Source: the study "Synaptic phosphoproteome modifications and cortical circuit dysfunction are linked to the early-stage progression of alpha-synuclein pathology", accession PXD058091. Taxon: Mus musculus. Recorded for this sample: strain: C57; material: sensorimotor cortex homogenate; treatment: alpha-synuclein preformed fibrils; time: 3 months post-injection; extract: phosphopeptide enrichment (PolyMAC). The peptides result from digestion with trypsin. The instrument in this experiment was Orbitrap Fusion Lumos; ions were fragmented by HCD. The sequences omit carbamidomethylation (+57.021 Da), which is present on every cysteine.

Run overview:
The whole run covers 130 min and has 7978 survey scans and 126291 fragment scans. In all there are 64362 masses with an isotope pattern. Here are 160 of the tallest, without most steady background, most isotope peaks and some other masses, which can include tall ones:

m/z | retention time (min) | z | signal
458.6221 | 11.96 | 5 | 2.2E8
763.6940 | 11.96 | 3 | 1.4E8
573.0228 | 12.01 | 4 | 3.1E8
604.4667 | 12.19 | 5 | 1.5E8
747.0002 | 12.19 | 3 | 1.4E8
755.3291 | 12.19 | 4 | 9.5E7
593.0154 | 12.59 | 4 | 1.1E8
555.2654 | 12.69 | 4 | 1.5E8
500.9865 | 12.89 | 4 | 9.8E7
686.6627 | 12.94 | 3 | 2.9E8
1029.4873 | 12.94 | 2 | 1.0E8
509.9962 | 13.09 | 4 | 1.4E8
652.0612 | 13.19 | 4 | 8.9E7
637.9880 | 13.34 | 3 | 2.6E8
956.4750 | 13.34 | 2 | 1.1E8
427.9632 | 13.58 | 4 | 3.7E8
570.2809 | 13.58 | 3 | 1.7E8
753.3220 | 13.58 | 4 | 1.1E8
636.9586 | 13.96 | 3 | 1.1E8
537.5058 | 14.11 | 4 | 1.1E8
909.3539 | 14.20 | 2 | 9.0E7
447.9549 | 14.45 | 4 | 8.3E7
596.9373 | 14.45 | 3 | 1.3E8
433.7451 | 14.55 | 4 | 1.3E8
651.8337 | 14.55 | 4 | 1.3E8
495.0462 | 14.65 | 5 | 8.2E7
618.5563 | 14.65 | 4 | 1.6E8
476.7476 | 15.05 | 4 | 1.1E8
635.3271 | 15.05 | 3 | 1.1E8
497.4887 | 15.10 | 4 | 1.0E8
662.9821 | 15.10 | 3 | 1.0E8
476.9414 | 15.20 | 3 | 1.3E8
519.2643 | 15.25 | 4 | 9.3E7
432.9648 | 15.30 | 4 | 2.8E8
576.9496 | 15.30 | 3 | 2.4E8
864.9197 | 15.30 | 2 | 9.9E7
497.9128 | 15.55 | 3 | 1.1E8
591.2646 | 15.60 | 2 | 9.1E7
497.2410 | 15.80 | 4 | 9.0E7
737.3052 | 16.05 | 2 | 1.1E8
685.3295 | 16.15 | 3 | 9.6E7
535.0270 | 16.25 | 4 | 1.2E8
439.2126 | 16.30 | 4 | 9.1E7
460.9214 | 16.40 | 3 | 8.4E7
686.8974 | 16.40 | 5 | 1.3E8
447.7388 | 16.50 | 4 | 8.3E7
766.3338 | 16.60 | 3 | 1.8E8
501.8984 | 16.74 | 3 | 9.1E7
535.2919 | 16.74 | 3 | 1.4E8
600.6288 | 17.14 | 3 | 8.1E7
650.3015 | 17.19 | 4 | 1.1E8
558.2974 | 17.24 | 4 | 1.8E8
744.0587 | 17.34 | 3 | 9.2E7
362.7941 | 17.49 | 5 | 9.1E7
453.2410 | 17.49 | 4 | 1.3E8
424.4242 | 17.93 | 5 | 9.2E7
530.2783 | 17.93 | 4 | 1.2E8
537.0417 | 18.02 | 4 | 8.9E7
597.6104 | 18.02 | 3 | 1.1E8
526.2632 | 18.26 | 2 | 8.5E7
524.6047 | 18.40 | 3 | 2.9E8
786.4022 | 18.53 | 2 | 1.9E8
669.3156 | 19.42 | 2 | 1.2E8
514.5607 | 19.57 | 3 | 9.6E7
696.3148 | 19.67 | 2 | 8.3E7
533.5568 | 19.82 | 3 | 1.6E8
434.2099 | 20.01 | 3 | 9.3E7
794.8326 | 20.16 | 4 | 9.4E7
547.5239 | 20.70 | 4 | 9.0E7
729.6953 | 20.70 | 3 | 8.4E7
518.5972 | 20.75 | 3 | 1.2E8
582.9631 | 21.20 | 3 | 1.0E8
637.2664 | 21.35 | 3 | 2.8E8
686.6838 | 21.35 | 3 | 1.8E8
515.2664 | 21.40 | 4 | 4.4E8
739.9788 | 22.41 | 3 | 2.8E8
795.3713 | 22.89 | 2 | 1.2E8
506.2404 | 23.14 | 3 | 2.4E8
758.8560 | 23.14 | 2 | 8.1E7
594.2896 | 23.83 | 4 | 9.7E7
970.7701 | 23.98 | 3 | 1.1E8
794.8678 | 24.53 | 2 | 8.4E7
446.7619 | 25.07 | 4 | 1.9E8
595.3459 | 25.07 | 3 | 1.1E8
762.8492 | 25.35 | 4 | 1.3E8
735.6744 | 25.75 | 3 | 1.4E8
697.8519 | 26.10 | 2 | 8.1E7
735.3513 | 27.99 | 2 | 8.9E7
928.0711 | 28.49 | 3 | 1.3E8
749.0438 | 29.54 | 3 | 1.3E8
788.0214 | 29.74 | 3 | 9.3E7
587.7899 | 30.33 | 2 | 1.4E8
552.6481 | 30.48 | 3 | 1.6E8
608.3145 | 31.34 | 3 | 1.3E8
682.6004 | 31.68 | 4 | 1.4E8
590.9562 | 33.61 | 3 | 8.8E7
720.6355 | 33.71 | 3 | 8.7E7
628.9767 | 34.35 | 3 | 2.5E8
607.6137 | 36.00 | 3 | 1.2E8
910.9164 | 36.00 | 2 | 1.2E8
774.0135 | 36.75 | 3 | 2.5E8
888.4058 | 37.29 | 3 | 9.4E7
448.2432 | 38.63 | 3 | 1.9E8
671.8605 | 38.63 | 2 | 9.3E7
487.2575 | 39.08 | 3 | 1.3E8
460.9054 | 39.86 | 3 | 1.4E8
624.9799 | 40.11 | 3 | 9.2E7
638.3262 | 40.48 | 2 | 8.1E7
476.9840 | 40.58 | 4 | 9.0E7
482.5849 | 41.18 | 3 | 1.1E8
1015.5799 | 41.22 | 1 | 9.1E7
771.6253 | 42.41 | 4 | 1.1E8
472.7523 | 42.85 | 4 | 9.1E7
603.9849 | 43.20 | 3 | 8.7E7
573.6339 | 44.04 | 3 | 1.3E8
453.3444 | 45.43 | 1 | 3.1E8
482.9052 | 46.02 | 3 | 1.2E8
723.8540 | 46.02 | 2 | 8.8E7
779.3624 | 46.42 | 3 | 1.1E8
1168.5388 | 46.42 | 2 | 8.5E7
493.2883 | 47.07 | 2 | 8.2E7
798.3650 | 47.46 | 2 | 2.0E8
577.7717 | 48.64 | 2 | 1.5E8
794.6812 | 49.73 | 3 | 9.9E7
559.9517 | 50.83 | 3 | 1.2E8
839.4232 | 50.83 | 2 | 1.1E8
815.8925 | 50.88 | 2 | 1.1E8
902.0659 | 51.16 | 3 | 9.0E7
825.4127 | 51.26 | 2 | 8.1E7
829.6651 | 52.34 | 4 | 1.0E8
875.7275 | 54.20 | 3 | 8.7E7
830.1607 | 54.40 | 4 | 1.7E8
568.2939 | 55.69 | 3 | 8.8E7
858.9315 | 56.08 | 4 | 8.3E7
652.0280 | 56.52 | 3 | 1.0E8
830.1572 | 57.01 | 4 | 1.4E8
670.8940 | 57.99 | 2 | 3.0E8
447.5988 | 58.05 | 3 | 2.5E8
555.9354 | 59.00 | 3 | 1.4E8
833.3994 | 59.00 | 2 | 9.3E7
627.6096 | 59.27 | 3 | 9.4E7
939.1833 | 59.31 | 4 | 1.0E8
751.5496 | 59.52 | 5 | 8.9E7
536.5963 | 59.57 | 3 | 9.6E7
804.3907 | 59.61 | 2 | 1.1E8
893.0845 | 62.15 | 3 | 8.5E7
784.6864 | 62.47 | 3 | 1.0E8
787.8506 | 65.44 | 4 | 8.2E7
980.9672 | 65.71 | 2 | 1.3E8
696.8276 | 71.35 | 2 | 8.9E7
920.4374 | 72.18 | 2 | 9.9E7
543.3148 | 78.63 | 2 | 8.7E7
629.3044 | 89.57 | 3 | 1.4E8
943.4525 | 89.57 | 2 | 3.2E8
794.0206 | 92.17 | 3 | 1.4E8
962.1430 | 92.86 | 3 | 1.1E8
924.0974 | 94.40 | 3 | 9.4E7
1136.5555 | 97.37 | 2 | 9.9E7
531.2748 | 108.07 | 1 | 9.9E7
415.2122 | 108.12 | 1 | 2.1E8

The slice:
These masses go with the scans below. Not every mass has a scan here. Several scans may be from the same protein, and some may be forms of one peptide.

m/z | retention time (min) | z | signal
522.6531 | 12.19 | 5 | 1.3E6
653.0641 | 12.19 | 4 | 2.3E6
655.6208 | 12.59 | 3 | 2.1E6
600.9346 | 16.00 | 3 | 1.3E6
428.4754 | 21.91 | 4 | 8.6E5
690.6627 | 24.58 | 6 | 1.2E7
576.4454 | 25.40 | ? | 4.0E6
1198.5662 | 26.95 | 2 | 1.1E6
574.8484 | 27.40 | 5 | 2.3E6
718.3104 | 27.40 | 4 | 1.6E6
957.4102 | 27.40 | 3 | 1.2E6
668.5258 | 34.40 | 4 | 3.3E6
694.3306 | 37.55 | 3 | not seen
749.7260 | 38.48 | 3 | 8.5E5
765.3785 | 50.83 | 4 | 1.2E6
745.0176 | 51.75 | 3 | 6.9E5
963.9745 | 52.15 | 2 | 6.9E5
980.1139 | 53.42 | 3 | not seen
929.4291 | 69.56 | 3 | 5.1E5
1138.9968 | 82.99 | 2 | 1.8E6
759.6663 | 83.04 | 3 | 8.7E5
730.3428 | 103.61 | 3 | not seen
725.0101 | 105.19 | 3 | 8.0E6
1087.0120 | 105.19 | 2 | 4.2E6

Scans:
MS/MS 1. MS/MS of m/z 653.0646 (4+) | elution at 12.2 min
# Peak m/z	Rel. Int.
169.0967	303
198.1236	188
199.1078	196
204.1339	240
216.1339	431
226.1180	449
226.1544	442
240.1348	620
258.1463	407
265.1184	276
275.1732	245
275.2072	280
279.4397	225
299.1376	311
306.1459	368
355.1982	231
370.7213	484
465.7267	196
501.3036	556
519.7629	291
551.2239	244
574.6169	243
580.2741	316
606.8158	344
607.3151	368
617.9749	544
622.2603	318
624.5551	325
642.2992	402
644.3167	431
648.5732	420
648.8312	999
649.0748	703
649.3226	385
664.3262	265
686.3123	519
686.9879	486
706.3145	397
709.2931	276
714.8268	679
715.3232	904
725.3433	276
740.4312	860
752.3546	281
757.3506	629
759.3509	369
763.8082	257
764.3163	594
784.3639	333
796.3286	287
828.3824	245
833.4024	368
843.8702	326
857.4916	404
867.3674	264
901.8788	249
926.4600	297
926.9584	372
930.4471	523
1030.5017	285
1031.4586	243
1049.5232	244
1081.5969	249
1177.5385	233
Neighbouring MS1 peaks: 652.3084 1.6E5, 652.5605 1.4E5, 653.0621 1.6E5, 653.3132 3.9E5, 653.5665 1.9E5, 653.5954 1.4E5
Peak annotations: 757.35 (y21+++) | 930.45 (y9) | 648.57 (precursor-H2O++++) | 258.15 (y3-NH3) | 607.32 (y12++ 13C) | 833.40 (y8) | 606.82 (y12++) | 843.87 (y16++) | 624.56 (y23++++) | 519.76 (b9++) | 664.33 (y13++) | 275.17 (y3) | 204.13 (y2) | 465.73 (y9++)
Sequence: NPKPDKKDDDEN(deam)GPKPNSDLEAGK
Probability: 90%
Other contenders: none in contention
Protein: Sodium channel protein type 1 subunit alpha (Scn1a, A2APX8)

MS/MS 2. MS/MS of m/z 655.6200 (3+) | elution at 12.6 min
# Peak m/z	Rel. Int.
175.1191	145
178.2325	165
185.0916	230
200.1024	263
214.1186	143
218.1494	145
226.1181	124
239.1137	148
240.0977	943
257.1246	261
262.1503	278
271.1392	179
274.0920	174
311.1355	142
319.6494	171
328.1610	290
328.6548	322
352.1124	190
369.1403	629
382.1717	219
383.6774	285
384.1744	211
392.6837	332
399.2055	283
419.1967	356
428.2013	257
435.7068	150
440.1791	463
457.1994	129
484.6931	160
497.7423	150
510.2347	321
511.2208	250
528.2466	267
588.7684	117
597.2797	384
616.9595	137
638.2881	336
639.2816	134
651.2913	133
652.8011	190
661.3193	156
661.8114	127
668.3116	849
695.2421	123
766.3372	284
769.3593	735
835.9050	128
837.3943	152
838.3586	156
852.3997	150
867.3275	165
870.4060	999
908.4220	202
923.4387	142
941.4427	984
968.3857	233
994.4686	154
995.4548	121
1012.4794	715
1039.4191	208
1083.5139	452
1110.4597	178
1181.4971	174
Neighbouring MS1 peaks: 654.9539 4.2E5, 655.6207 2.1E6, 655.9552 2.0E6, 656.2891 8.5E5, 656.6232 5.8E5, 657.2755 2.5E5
Peak annotations: 870.41 (y8-H3PO4) | 941.44 (y9-H3PO4) | 240.10 (b2-NH3) | 668.31 (y6-H3PO4) | 769.36 (y7-H3PO4) | 1012.48 (y10-H3PO4) | 369.14 (b3-NH3) | 440.18 (b4-NH3) | 1083.51 (y11-H3PO4) | 597.28 (y5-H3PO4) | 638.29 (b6-H2O) | 510.23 (b5-H2O) | 328.16 (int. AQQ) | 766.34 (b7-H2O) | 399.21 (y3) | 262.15 (y2) | 528.25 (b5) | 200.10 (int. AQ) | 257.12 (b2) | 511.22 (b5-NH3) | 968.39 (y8) | 1039.42 (y9) | 908.42 (b9-H2O) | 271.14 (int. AAQ) | 1110.46 (y10) | 1181.50 (y11) | 867.33 (y7) | 484.69 (y8++) | 838.36 (b8-NH3) | 837.39 (b8-H2O) | 435.71 (y8-H3PO4++) | 239.11 (b2-H2O) | 175.12 (y1) | 214.12 (int. AAA) | 639.28 (b6-NH3) | 457.20 (b4) | 695.24 (y5)
Sequence: QQEAAQQAAATTAS(ph)EHSR
Probability: 95%
Other contenders: none in contention
Protein: Sodium channel protein type 1 subunit alpha (Scn1a, A2APX8)

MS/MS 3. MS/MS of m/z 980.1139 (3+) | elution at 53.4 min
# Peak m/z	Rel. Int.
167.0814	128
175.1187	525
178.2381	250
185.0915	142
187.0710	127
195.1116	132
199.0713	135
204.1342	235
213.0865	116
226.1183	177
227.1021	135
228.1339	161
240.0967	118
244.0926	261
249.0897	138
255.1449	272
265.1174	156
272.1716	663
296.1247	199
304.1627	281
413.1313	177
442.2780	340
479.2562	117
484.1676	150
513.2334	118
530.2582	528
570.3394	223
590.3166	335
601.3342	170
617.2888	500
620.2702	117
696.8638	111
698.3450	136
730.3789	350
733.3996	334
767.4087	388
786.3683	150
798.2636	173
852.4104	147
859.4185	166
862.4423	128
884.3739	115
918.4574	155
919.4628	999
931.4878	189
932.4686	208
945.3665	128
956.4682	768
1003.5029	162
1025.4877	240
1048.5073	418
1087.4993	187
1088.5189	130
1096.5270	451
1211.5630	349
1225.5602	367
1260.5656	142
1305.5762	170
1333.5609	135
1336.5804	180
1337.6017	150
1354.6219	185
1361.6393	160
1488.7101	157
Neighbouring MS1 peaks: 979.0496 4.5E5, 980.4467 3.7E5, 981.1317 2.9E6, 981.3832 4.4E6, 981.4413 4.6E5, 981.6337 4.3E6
Peak annotations: 956.47 (y8) | 530.26 (y4) | 175.12 (y1) | 617.29 (y5) | 1096.53 (y10-H3PO4) | 1225.56 (y11-H3PO4) | 730.38 (y6) | 304.16 (y2) | 1025.49 (y9-H3PO4) | 1087.50 (b11) | 226.12 (int. AGP) | 859.42 (y7) | 786.37 (b8) | 513.23 (y4-NH3)
Sequence: TSEAGPDKETASTLVQEAS(ph)PELSPEER
Probability: 90%
Other contenders: none in contention
Protein: Cholesin (Chlsn, Q9CXL3)

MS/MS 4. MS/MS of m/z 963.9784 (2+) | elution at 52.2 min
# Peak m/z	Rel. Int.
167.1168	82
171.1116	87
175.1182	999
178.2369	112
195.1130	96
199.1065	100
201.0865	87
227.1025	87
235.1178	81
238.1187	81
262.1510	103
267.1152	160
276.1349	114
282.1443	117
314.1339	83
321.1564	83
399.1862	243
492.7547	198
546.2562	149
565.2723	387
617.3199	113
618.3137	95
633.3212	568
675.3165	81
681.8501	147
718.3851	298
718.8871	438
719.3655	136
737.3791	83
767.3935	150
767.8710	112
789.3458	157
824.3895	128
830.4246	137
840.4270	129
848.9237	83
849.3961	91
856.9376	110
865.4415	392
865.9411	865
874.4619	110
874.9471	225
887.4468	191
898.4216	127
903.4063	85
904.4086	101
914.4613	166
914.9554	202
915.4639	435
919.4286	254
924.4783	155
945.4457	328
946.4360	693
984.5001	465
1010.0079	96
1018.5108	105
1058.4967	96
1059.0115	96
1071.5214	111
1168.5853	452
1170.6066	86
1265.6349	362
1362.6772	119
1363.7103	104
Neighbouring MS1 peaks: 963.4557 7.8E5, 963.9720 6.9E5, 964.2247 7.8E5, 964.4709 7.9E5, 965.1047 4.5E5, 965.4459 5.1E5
Peak annotations: nothing assigned
Sequence: no reliable match

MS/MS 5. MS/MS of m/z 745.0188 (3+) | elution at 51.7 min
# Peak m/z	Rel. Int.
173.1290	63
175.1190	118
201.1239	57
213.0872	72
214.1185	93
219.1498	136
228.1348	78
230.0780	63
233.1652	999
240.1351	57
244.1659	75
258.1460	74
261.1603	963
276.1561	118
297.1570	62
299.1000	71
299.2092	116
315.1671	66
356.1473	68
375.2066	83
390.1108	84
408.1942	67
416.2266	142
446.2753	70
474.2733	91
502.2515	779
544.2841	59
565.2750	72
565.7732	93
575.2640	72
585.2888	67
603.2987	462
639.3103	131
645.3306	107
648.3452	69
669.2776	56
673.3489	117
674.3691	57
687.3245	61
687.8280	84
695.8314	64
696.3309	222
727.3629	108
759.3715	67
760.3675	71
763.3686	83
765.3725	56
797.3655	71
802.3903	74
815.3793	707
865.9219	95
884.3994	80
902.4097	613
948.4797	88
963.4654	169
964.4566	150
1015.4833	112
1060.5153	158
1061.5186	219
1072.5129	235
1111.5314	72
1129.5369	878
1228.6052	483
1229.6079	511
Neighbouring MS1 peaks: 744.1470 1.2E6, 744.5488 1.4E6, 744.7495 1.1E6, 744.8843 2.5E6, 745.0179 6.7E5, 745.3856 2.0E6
Peak annotations: 865.92 (y15++) | 948.48 (y8) | 390.11 (b3) | 763.37 (y6) | 648.35 (y5) | 230.08 (b2) | 765.37 (y13++)
Sequence: DNCISNHTTEIGKDLDCLK
Probability: 90%
Other contenders: none in contention
Protein: Sodium channel protein type 1 subunit alpha (Scn1a, A2APX8)
Probably mixed in: IFVGGLSPDTPEEK (2+, m/z 744.88): 261.16 (b2) | 276.16 (y2) | 474.27 (b5) | 502.25 (y4) | 603.30 (y5) | 815.38 (y7) | 902.41 (y8) | 1072.51 (y10) | 1129.54 (y11) | 1228.61 (y12)

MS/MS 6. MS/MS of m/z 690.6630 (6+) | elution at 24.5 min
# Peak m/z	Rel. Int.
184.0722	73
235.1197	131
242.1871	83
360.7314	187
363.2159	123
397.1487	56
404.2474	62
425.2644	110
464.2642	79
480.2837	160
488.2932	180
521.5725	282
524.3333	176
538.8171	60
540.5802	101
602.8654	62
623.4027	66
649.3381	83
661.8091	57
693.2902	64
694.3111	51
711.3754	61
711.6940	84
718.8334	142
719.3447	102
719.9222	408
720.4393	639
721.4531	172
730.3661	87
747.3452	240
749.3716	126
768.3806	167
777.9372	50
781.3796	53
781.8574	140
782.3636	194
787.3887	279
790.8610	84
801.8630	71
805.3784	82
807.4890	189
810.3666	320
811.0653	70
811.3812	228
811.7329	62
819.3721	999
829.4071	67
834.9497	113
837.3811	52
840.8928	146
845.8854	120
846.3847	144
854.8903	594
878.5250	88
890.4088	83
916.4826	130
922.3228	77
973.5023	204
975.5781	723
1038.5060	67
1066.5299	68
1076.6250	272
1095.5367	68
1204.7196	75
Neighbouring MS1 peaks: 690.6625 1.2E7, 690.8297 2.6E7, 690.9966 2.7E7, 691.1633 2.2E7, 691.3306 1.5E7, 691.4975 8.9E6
Peak annotations: nothing assigned
Sequence: unidentified

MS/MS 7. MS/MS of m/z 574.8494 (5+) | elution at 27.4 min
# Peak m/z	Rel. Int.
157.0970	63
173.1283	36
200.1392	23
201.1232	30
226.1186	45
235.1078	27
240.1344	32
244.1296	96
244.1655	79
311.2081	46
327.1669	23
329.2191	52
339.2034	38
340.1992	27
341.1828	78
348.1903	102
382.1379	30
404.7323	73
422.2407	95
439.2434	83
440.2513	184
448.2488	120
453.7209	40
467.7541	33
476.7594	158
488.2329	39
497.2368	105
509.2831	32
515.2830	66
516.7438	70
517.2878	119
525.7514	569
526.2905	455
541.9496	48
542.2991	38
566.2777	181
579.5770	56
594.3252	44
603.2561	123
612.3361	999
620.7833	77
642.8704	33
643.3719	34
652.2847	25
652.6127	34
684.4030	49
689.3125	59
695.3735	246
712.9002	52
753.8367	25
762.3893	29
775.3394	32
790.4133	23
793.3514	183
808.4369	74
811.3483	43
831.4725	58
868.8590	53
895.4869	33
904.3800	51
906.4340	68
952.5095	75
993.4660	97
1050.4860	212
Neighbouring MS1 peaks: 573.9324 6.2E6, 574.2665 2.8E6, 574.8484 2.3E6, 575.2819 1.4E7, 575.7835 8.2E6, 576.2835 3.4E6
Peak annotations: 603.26 (y15+++) | 620.78 (y10++) | 689.31 (y11++) | 579.58 (y14+++) | 868.86 (y14++) | 904.38 (y15++) | 811.35 (y13++) | 753.84 (y12++) | 652.28 (y16+++) | 200.14 (b2)
Sequence: AKDVGSENDFADDEHSTFEDNESRR
Probability: 90%
Other contenders: none in contention
Protein: Sodium channel protein type 1 subunit alpha (Scn1a, A2APX8)

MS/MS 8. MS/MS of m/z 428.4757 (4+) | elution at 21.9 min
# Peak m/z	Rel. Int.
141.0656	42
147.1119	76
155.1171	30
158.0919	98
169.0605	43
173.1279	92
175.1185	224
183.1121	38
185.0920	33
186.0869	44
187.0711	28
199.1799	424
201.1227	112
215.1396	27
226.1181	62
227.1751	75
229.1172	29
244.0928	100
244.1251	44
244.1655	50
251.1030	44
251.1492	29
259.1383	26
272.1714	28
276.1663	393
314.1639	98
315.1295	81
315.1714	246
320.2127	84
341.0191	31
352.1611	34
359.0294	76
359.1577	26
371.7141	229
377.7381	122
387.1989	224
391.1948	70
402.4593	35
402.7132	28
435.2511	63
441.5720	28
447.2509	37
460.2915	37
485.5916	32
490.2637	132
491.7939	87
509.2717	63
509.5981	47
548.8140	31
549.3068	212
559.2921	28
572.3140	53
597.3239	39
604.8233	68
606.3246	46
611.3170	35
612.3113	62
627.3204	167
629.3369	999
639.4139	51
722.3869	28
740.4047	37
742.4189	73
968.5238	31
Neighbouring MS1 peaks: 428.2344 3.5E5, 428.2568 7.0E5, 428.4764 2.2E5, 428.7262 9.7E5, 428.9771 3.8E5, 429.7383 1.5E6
Peak annotations: 276.17 (y2) | 175.12 (y1) | 627.32 (y5) | 490.26 (y4) | 314.16 (y5++) | 158.09 (a2) | 391.19 (y3) | 509.27 (y13+++) | 606.32 (y10++) | 186.09 (b2) | 169.06 (b2-NH3) | 597.32 (y10-H2O++) | 447.25 (y11+++) | 740.40 (y6) | 611.32 (b11++) | 352.16 (int. HVD) | 485.59 (y12+++) | 968.52 (y8) | 548.81 (y9++) | 722.39 (y6-H2O) | 259.14 (y2-NH3) | 359.16 (int. DKD)
Sequence: NAADKDKDLLHVDTR
Probability: 99%
Other contenders: none in contention
Protein: SLIT and NTRK-like protein 4 (Slitrk4, Q810B8)

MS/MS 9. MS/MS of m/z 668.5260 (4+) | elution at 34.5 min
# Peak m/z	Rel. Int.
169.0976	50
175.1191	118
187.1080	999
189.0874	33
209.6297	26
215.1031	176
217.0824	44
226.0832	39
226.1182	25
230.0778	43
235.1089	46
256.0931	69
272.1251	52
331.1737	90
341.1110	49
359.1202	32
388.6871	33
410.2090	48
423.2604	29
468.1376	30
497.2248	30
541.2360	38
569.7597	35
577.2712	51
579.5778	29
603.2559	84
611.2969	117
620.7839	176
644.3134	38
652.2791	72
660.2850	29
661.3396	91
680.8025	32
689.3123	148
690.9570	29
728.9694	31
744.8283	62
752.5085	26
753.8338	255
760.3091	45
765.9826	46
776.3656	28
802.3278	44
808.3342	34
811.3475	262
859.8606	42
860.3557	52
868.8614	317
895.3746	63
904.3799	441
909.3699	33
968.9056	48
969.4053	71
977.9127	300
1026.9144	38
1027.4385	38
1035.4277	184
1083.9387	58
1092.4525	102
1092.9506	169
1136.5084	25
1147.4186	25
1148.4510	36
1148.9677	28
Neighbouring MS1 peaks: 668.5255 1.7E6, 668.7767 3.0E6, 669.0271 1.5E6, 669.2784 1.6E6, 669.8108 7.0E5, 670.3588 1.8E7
Compared with scan 7, this peptide measures about 199.14 Da lighter. The peaks in common include scan 7's y11++, y12++, y13++, y14++, y14+++, y15++, y15+++ and y16+++.
Peak annotations: 187.11 (a2) | 904.38 (y15++) | 868.86 (y14++) | 977.91 (y16++) | 811.35 (y13++) | 753.83 (y12++) | 1035.43 (y17++) | 620.78 (y10++) | 215.10 (b2) | 1092.95 (y18++ 13C) | 689.31 (y11++) | 175.12 (y1) | 1092.45 (y18++) | 661.34 (y5) | 331.17 (y5++) | 603.26 (y15+++) | 652.28 (y16+++) | 969.41 (y16-NH3++) | 895.37 (y15-H2O++) | 744.83 (y12-H2O++) | 1083.94 (y18-NH3++) | 860.36 (y14-NH3++) | 272.13 (b3) | 577.27 (y9++) | 341.11 (int. END-H2O) | 968.91 (y16-H2O++) | 217.08 (int. SE) | 230.08 (int. ND) | 859.86 (y14-H2O++) | 1026.91 (y17-NH3++) | 541.24 (y13+++) | 644.31 (y5-NH3) | 1148.45 (y19-NH3++) | 189.09 (int. ST) | 388.69 (y6++) | 359.12 (int. END) | 680.80 (y11-NH3++) | 579.58 (y14+++) | 776.37 (y6) | 209.63 (y3++) | 1147.42 (b11-H2O) | 1136.51 (y9-NH3)
Sequence: DVGSENDFADDEHSTFEDNESRR
Probability: 99%
Other contenders: none in contention
Protein: Sodium channel protein type 1 subunit alpha (Scn1a, A2APX8)

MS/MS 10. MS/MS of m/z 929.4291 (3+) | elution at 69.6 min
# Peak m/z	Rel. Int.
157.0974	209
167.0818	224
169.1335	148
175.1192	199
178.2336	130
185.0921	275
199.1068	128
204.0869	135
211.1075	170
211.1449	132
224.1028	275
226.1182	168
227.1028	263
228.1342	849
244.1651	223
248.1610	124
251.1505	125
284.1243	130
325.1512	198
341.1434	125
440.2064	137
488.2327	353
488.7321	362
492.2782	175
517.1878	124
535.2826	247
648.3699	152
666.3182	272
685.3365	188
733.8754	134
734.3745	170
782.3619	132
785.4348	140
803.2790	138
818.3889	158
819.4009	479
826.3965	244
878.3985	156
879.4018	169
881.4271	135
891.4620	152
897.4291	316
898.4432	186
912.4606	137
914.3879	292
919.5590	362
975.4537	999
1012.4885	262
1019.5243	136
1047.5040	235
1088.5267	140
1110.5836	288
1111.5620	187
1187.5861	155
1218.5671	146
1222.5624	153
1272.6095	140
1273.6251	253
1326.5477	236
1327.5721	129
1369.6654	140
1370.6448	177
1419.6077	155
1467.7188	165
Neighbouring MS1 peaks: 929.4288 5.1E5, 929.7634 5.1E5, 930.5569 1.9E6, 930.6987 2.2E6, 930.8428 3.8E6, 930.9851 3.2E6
Peak annotations: 975.45 (y9) | 488.73 (y9++ 13C) | 488.23 (y9++) | 897.43 (b10) | 666.32 (y6) | 826.40 (b9) | 175.12 (y1) | 325.15 (y6-NH3++) | 685.34 (y13++) | 492.28 (int. PPPSI) | 734.37 (y14++ 13C) | 879.40 (y8 13C) | 878.40 (y8) | 1272.61 (y12) | 1088.53 (y10) | 1369.67 (y13) | 733.88 (y14++) | 517.19 (b6)
Sequence: AGSGEDPVLAPSGT(ph)PPPSIPPDETFGGR at M+1
Probability: 65%
Other contenders: AGSGEDPVLAPS(ph)GTPPPSIPPDETFGGR at M+1 (25%)
Too few site-determining ions to place the modification firmly.
Protein: Proline-, glutamic acid- and leucine-rich protein 1 (Pelp1, Q9DBD5)

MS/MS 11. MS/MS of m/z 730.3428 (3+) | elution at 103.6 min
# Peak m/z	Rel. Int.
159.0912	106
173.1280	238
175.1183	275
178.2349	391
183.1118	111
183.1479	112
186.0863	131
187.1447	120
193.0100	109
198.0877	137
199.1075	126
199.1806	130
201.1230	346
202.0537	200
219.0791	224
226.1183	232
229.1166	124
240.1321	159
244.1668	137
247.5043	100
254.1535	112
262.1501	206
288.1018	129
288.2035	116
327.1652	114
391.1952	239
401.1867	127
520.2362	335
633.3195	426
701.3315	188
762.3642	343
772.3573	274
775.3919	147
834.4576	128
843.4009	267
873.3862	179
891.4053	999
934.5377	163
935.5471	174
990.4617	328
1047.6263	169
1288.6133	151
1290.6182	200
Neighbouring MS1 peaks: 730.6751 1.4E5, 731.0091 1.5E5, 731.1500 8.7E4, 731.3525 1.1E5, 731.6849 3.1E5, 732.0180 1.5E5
Peak annotations: 891.41 (y7) | 633.32 (y5) | 201.12 (int. SI) | 762.36 (y6) | 520.24 (y4) | 990.46 (y8) | 175.12 (y1) | 391.20 (y3) | 173.13 (int. SI-CO) | 219.08 (b2) | 262.15 (y2) | 873.39 (y7-H2O) | 1288.61 (y11-H3PO4) | 288.10 (b3-H2O) | 401.19 (b4-H2O) | 229.12 (int. VE) | 183.11 (int. SI-H2O)
Sequence: AM(ox)SIASILT(ph)NTVEELEESR
Probability: 40%
Other contenders: AM(ox)S(ph)IASILTNTVEELEESR (30%); AM(ox)SIAS(ph)ILTNTVEELEESR (15%); AM(ox)SIASILTNT(ph)VEELEESR (15%)
Too few site-determining ions to place the modification firmly.
Protein: Sodium channel protein type 1 subunit alpha (Scn1a, A2APX8)

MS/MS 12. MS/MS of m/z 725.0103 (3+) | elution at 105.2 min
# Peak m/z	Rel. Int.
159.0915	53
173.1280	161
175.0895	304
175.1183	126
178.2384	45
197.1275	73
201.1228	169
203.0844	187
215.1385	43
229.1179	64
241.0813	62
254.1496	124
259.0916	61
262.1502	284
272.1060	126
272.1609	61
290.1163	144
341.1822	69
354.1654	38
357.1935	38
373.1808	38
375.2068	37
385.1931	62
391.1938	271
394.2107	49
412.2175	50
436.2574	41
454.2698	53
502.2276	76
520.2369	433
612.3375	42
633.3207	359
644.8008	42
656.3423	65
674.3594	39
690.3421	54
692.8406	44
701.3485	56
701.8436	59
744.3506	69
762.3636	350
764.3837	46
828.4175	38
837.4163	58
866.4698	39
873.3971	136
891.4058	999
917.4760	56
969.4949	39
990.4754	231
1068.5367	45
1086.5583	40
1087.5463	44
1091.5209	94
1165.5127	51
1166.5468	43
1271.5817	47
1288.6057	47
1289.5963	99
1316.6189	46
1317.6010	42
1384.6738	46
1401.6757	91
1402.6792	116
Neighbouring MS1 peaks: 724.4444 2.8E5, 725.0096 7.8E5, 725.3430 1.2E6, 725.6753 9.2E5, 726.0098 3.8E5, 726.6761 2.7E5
Peak annotations: 891.41 (y7) | 520.24 (y4) | 633.32 (y5) | 762.36 (y6) | 175.09 (a2) | 262.15 (y2) | 391.19 (y3) | 990.48 (y8) | 203.08 (b2) | 201.12 (int. SI) | 173.13 (int. SI-CO) | 290.12 (b3) | 873.40 (y7-H2O) | 272.11 (b3-H2O) | 175.12 (y1) | 254.15 (int. SIA-H2O) | 1402.68 (y12-H3PO4 13C) | 1091.52 (y9) | 1401.68 (y12-H3PO4) | 502.23 (y4-H2O) | 744.35 (y6-H2O) | 656.34 (b7-H2O) | 229.12 (int. VE) | 385.19 (b4-H2O) | 241.08 (int. EE-H2O) | 272.16 (int. SIA) | 259.09 (int. EE) | 701.35 (y12-H3PO4++) | 1288.61 (y11-H3PO4) | 644.80 (y11-H3PO4++) | 674.36 (b7) | 373.18 (y3-H2O)
Sequence: AMSIASILT(ph)NTVEELEESR
Probability: 98%
Other contenders: none in contention
Protein: Sodium channel protein type 1 subunit alpha (Scn1a, A2APX8)

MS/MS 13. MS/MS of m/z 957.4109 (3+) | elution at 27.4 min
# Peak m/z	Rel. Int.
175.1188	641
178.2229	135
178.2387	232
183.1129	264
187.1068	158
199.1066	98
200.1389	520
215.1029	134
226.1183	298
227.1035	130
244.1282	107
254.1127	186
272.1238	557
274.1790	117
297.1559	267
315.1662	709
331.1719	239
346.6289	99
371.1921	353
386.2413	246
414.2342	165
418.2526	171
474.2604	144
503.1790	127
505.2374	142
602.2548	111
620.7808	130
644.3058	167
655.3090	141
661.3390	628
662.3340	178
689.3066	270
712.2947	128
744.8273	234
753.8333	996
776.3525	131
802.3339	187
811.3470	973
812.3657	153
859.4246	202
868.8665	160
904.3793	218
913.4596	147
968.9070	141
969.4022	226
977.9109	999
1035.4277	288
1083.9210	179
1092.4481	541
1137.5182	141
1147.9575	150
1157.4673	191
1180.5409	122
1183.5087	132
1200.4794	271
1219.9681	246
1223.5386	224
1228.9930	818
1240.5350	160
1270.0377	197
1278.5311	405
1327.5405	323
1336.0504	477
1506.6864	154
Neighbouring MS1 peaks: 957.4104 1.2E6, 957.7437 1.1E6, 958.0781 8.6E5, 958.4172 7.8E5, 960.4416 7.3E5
The same neutral mass as scan 7, at another charge and at about the same time. Shared peaks include scan 7's b2, y10++, y11++, y12++, y13++, y14++ and y15++.
Peak annotations: 977.91 (y16++) | 753.83 (y12++) | 811.35 (y13++) | 1228.99 (y21++) | 315.17 (b3) | 175.12 (y1) | 661.34 (y5) | 272.12 (int. DVG) | 1092.45 (y18++) | 200.14 (b2) | 1336.05 (y23++) | 1278.53 (y22++) | 1327.54 (y23-NH3++) | 1035.43 (y17++) | 1200.48 (y20++) | 689.31 (y11++) | 297.16 (b3-H2O) | 183.11 (b2-NH3) | 386.24 (a4) | 331.17 (y5++) | 744.83 (y12-H2O++) | 969.40 (y16-NH3++) | 1223.54 (y10-NH3) | 904.38 (y15++) | 802.33 (y13-H2O++) | 1083.92 (y18-NH3++) | 418.25 (y3) | 644.31 (y5-NH3) | 414.23 (b4) | 868.87 (y14++) | 187.11 (int. DV-CO) | 1147.96 (y19-H2O++) | 968.91 (y16-H2O++) | 215.10 (int. DV) | 620.78 (y10++) | 244.13 (int. KD) | 199.11 (b4-NH3++)
Sequence: AKDVGSENDFADDEHSTFEDNESRR
Probability: 99%
Other contenders: none in contention
Protein: Sodium channel protein type 1 subunit alpha (Scn1a, A2APX8)

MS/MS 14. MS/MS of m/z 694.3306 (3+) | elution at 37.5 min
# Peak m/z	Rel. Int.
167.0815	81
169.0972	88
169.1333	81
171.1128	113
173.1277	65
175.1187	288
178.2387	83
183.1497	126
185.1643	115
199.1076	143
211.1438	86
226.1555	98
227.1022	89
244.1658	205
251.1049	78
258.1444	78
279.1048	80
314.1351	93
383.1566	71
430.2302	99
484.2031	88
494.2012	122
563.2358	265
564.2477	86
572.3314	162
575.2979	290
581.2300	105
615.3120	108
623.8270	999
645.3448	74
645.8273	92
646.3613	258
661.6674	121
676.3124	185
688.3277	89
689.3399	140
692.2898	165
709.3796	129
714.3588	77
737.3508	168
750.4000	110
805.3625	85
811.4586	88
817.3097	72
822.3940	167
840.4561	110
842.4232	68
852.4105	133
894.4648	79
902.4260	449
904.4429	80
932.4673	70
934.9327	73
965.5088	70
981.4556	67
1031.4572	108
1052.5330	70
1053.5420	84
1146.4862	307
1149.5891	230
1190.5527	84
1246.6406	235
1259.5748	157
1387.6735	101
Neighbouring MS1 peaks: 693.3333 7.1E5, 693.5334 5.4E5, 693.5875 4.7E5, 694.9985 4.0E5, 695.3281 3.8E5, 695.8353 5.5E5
Peak annotations: 623.83 (y11++) | 575.30 (y10++) | 175.12 (y1) | 1246.64 (y11) | 1149.59 (y10) | 737.35 (b8-H3PO4) | 572.33 (y4) | 199.11 (b2) | 709.38 (y5) | 661.67 (precursor-H3PO4+++) | 171.11 (a2) | 750.40 (y14++) | 615.31 (y11-NH3++) | 314.14 (int. PTD) | 688.33 (precursor-H2O+++) | 484.20 (b5-H3PO4) | 1053.54 (y9 13C) | 894.46 (y7) | 817.31 (b8-H2O) | 1052.53 (y9) | 965.51 (y8) | 842.42 (y16-H3PO4++) | 981.46 (y18-H2O++)
Sequence: TPTDS(ph)PGVPPSANAHHLFR
Probability: 85%
Other contenders: none in contention
Protein: Ribosomal protein S6 kinase alpha-2 (Rps6ka2, Q9WUT3)

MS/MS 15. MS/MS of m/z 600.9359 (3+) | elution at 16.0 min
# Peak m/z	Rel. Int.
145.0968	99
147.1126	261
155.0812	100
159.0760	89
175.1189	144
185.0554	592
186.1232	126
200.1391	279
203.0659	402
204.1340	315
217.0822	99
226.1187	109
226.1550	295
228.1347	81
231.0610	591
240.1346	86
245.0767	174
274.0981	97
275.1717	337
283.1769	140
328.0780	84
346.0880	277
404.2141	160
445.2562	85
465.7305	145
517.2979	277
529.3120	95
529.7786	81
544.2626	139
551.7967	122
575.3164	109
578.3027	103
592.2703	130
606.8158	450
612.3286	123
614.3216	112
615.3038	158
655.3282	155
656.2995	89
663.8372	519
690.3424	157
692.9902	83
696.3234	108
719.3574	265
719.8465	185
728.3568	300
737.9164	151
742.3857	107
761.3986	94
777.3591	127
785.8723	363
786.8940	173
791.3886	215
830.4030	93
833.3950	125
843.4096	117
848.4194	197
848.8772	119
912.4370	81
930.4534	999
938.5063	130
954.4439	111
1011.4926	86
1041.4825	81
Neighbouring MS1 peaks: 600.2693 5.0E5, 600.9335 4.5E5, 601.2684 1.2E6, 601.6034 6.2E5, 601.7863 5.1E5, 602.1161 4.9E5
Compared with scan 1, this peptide measures about 808.44 Da lighter. Recurring here: scan 1's y2, y3, y8, y9, y9++ and y12++.
Peak annotations: 930.45 (y9) | 231.06 (b2) | 663.84 (y13++) | 606.82 (y12++) | 203.07 (a2) | 785.87 (y15++) | 275.17 (y3) | 204.13 (y2) | 728.36 (y14++) | 226.16 (int. PK) | 517.30 (y5) | 346.09 (b3) | 719.36 (y7) | 147.11 (y1) | 719.85 (y14-NH3++) | 245.08 (int. DE) | 404.21 (y4) | 615.30 (y6-NH3) | 655.33 (y13-NH3++) | 465.73 (y9++) | 283.18 (int. GPK) | 777.36 (y15-NH3++) | 186.12 (y2-H2O) | 833.40 (y8) | 578.30 (y11++) | 155.08 (int. GP) | 217.08 (int. DE-CO) | 328.08 (b3-H2O) | 912.44 (y9-H2O) | 529.78 (y10++)
Sequence: DDDENGPKPNSDLEAGK
Probability: 99%
Other contenders: none in contention
Protein: Sodium channel protein type 1 subunit alpha (Scn1a, A2APX8)

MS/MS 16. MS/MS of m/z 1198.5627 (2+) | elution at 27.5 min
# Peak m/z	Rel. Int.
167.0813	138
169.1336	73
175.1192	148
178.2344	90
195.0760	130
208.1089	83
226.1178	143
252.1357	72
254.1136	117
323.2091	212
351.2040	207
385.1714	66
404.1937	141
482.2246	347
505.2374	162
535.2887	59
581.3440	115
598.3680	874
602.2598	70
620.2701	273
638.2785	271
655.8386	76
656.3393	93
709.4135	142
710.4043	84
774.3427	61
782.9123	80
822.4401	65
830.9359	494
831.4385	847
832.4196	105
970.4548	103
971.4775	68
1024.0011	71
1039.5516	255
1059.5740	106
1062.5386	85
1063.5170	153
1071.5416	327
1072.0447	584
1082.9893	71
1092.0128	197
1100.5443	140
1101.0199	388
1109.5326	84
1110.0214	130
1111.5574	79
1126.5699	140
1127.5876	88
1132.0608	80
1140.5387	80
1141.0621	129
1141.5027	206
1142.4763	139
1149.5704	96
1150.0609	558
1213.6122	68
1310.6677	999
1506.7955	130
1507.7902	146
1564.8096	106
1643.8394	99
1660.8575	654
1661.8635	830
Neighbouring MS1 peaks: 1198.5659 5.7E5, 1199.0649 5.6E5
Peak annotations: 1310.67 (y12) | 598.37 (y5) | 831.44 (y16++ 13C) | 1661.86 (y16 13C) | 1660.86 (y16) | 1072.04 (y21++ 13C) | 830.94 (y16++) | 482.22 (int. PPATD) | 1071.54 (y21++) | 638.28 (b7-H3PO4) | 1039.55 (y9) | 351.20 (int. PGPV) | 175.12 (y1) | 1507.79 (y14 13C) | 1126.57 (y10) | 1506.80 (y14) | 254.11 (b3-H3PO4) | 581.34 (y5-NH3) | 1643.84 (y16-NH3) | 1149.57 (precursor-H3PO4++) | 656.34 (y12++ 13C) | 1062.54 (y21-H2O++) | 655.84 (y12++) | 252.14 (int. PGP) | 1213.61 (y11) | 385.17 (int. PATD) | 535.29 (int. PGPVPS)
Sequence: SS(ph)PPATDPGPVPSSPSQEPPTKR
Probability: 50%
Other contenders: S(ph)SPPATDPGPVPSSPSQEPPTKR (35%)
Too few site-determining ions to place the modification firmly.
Protein: UBX domain-containing protein 1 (Ubxn1, Q922Y1)

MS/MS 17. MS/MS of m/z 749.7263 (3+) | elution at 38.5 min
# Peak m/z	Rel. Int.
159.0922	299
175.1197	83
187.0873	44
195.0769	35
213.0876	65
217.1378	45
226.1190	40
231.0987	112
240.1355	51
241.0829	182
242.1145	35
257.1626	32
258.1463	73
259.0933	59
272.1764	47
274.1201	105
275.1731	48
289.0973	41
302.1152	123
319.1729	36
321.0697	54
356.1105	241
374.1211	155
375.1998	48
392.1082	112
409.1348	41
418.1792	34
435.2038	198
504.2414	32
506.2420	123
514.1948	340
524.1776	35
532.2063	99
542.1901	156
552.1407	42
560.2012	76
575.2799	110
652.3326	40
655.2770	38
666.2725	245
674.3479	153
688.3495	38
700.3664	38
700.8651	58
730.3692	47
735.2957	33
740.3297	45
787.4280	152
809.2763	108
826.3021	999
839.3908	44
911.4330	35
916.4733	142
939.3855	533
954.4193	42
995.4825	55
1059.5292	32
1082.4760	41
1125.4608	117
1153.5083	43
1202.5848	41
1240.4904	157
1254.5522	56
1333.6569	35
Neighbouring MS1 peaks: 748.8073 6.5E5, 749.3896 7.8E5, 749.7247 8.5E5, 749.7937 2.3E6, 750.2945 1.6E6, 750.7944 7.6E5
Peak annotations: 787.43 (y6) | 916.47 (y7) | 175.12 (y1) | 258.15 (b3) | 700.87 (y11++ 13C) | 240.14 (b3-H2O) | 730.37 (b13++) | 700.37 (y11++) | 418.18 (b4) | 504.24 (b9++)
Sequence: ASVCKTISCLLPEDLEVRR at M+1
Probability: 55%
Other contenders: none in contention
Protein: Rearranged L-myc fusion sequence (Rlf, A2A7F4), if the peptide is right

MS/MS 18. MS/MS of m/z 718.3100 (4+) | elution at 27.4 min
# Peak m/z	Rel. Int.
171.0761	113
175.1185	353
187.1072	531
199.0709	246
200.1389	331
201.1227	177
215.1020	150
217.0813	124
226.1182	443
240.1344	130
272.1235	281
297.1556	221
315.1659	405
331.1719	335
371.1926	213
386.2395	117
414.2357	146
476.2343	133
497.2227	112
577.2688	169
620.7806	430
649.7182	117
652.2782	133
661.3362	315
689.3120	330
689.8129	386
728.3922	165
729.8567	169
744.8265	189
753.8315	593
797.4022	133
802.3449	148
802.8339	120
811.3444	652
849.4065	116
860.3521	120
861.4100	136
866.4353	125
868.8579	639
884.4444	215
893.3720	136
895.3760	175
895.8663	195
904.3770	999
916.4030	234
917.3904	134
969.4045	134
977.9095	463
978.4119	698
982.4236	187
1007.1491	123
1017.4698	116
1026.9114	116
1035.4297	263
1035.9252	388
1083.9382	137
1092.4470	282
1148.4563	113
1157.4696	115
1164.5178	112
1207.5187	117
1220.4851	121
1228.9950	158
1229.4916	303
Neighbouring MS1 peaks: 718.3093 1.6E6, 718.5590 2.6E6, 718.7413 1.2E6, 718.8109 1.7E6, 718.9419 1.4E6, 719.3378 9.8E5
The same neutral mass as scan 13, at another charge and at about the same time. The peaks in common include scan 13's y12++, y13++, y14++, y15++, y16++, y17++, y18++ and y21++.
Peak annotations: 904.38 (y15++) | 978.41 (y16++ 13C) | 811.34 (y13++) | 868.86 (y14++) | 753.83 (y12++) | 187.11 (int. DV-CO) | 977.91 (y16++) | 620.78 (y10++) | 315.17 (b3) | 1035.93 (y17++ 13C) | 689.81 (y11++ 13C) | 175.12 (y1) | 331.17 (y5++) | 200.14 (b2) | 689.31 (y11++) | 661.34 (y5) | 1229.49 (y21++ 13C) | 1092.45 (y18++) | 272.12 (int. DVG) | 1035.43 (y17++) | 199.07 (int. SE-H2O) | 916.40 (b9) | 297.16 (b3-H2O) | 895.87 (y15-NH3++) | 744.83 (y12-H2O++) | 895.38 (y15-H2O++) | 577.27 (y9++) | 1229.00 (y21++) | 215.10 (int. DV) | 802.34 (y13-H2O++) | 414.24 (b4) | 1083.94 (y18-NH3++) | 969.40 (y16-NH3++) | 652.28 (y16+++) | 217.08 (int. SE) | 1220.49 (y21-NH3++) | 860.35 (y14-NH3++) | 802.83 (y13-NH3++) | 386.24 (a4) | 1026.91 (y17-NH3++) | 1148.46 (y19-NH3++)
Sequence: AKDVGSENDFADDEHSTFEDNESRR
Probability: 99%
Other contenders: none in contention
Protein: Sodium channel protein type 1 subunit alpha (Scn1a, A2APX8)

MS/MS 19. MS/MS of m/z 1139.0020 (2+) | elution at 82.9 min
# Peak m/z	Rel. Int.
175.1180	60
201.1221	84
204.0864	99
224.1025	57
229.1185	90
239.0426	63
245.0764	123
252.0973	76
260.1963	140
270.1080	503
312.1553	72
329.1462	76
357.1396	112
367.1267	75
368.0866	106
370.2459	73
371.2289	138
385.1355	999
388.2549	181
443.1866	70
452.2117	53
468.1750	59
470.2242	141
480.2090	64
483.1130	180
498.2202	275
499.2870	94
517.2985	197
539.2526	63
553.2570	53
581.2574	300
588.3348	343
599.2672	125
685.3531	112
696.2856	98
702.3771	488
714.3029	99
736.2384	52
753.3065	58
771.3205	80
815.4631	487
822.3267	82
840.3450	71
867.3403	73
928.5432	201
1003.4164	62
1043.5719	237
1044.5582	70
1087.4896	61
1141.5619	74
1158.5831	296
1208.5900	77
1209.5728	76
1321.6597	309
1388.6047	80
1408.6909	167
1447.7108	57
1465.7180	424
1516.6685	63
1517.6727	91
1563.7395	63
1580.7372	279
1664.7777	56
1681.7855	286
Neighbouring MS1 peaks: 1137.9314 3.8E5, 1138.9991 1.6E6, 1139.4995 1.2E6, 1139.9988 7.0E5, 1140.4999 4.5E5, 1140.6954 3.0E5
Peak annotations: 385.14 (b4-H3PO4) | 270.11 (b3-H3PO4) | 702.38 (y6) | 815.46 (y7) | 1465.72 (y13) | 588.33 (y5) | 1321.66 (y11) | 1681.79 (y15) | 1580.74 (y14) | 498.22 (b5-H3PO4) | 1043.57 (y9) | 928.54 (y8) | 517.30 (y4) | 388.25 (y3) | 483.11 (b4) | 1408.69 (y12) | 260.20 (y2) | 371.23 (y3-NH3) | 599.27 (b6-H3PO4) | 245.08 (int. ED) | 685.35 (y6-NH3) | 368.09 (b3) | 499.29 (y4-H2O) | 229.12 (int. DL) | 201.12 (int. DL-CO) | 771.32 (b8-H3PO4) | 329.15 (int. AEQ) | 1141.56 (y10-NH3) | 370.25 (y3-H2O) | 443.19 (int. NAEQ) | 239.04 (b2) | 1447.71 (y13-H2O) | 1664.78 (y15-NH3)
Sequence: S(ph)AEDLTDGSYDDILNAEQLK
Probability: 90%
Other contenders: none in contention
Protein: Armadillo repeat-containing protein 10 (Armc10, Q9D0L7)

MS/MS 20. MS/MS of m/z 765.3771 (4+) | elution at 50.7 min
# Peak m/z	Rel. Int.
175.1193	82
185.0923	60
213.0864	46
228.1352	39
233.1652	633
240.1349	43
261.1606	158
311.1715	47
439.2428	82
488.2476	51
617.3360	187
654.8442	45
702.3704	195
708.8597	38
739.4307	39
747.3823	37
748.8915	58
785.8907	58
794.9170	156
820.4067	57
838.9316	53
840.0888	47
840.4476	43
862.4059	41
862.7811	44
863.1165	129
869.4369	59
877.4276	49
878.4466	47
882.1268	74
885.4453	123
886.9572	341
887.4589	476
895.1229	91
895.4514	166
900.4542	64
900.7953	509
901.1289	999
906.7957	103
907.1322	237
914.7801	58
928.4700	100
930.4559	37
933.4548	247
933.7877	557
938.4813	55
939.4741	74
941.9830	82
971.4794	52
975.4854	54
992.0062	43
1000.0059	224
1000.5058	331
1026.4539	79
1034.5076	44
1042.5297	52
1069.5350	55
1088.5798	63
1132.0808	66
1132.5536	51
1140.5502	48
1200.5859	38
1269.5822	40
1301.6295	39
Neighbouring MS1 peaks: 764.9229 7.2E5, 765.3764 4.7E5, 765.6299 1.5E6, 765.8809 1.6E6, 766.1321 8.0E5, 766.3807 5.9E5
Peak annotations: 233.17 (a2) | 933.79 (y28+++ 13C) | 887.46 (y18++ 13C) | 886.96 (y18++) | 1000.51 (y20++ 13C) | 933.45 (y28+++) | 1000.01 (y20++) | 617.34 (y6) | 261.16 (b2) | 794.92 (y16++) | 175.12 (y1) | 900.45 (y9) | 878.45 (y18-NH3++) | 1034.51 (y21-H3PO4++) | 1269.58 (b12-NH3) | 228.14 (int. LGG)
Sequence: FLGGPARPPS(ph)PEPSPSPGPPRPADSLANGR
Probability: 90%
Other contenders: none in contention
Protein: Beta-1 adrenergic receptor (Adrb1, P34971)

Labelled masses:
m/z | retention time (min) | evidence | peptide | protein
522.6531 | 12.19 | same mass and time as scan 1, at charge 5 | NPKPDKKDDDEN(deam)GPKPNSDLEAGK | Scn1a
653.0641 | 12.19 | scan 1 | NPKPDKKDDDEN(deam)GPKPNSDLEAGK | Scn1a
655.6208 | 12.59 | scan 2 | QQEAAQQAAATTAS(ph)EHSR | Scn1a
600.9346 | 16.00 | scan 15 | DDDENGPKPNSDLEAGK | Scn1a
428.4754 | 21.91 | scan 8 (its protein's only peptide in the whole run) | NAADKDKDLLHVDTR | Slitrk4 (rests on one peptide)
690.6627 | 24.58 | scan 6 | not assigned | -
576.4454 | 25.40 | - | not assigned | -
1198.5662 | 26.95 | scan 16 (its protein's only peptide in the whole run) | SS(ph)PPATDPGPVPSSPSQEPPTKR (site uncertain) | Ubxn1 (rests on one peptide)
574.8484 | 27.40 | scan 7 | AKDVGSENDFADDEHSTFEDNESRR | Scn1a
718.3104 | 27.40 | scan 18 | AKDVGSENDFADDEHSTFEDNESRR | Scn1a
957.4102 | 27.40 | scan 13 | AKDVGSENDFADDEHSTFEDNESRR | Scn1a
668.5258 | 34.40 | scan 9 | DVGSENDFADDEHSTFEDNESRR | Scn1a
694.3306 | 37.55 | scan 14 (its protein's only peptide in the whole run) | TPTDS(ph)PGVPPSANAHHLFR | Rps6ka2 (rests on one peptide)
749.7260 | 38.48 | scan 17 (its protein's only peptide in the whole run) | ASVCKTISCLLPEDLEVRR at M+1 (uncertain) | Rlf, if the peptide is right (rests on one peptide)
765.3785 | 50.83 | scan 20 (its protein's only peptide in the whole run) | FLGGPARPPS(ph)PEPSPSPGPPRPADSLANGR | Adrb1 (rests on one peptide)
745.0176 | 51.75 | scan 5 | DNCISNHTTEIGKDLDCLK | Scn1a
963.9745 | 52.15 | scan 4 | not assigned | -
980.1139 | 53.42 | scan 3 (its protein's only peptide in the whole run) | TSEAGPDKETASTLVQEAS(ph)PELSPEER | Chlsn (rests on one peptide)
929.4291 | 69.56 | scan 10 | AGSGEDPVLAPSGT(ph)PPPSIPPDETFGGR at M+1 (site uncertain) | Pelp1
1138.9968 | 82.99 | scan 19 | S(ph)AEDLTDGSYDDILNAEQLK | Armc10
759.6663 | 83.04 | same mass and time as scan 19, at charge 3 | S(ph)AEDLTDGSYDDILNAEQLK | Armc10
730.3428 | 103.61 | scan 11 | AM(ox)SIASILT(ph)NTVEELEESR (site uncertain) | Scn1a
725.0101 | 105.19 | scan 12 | AMSIASILT(ph)NTVEELEESR | Scn1a
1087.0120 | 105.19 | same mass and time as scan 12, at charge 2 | AMSIASILT(ph)NTVEELEESR | Scn1a

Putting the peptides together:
- Scans 1, 2, 5, 7, 9, 11, 12, 13, 15 and 18: 7 peptides of Sodium channel protein type 1 subunit alpha (Scn1a, A2APX8). These scans cover residues 36-59, 454-471, 581-605, 713-731 and 1059-1077 of its 2009 residues.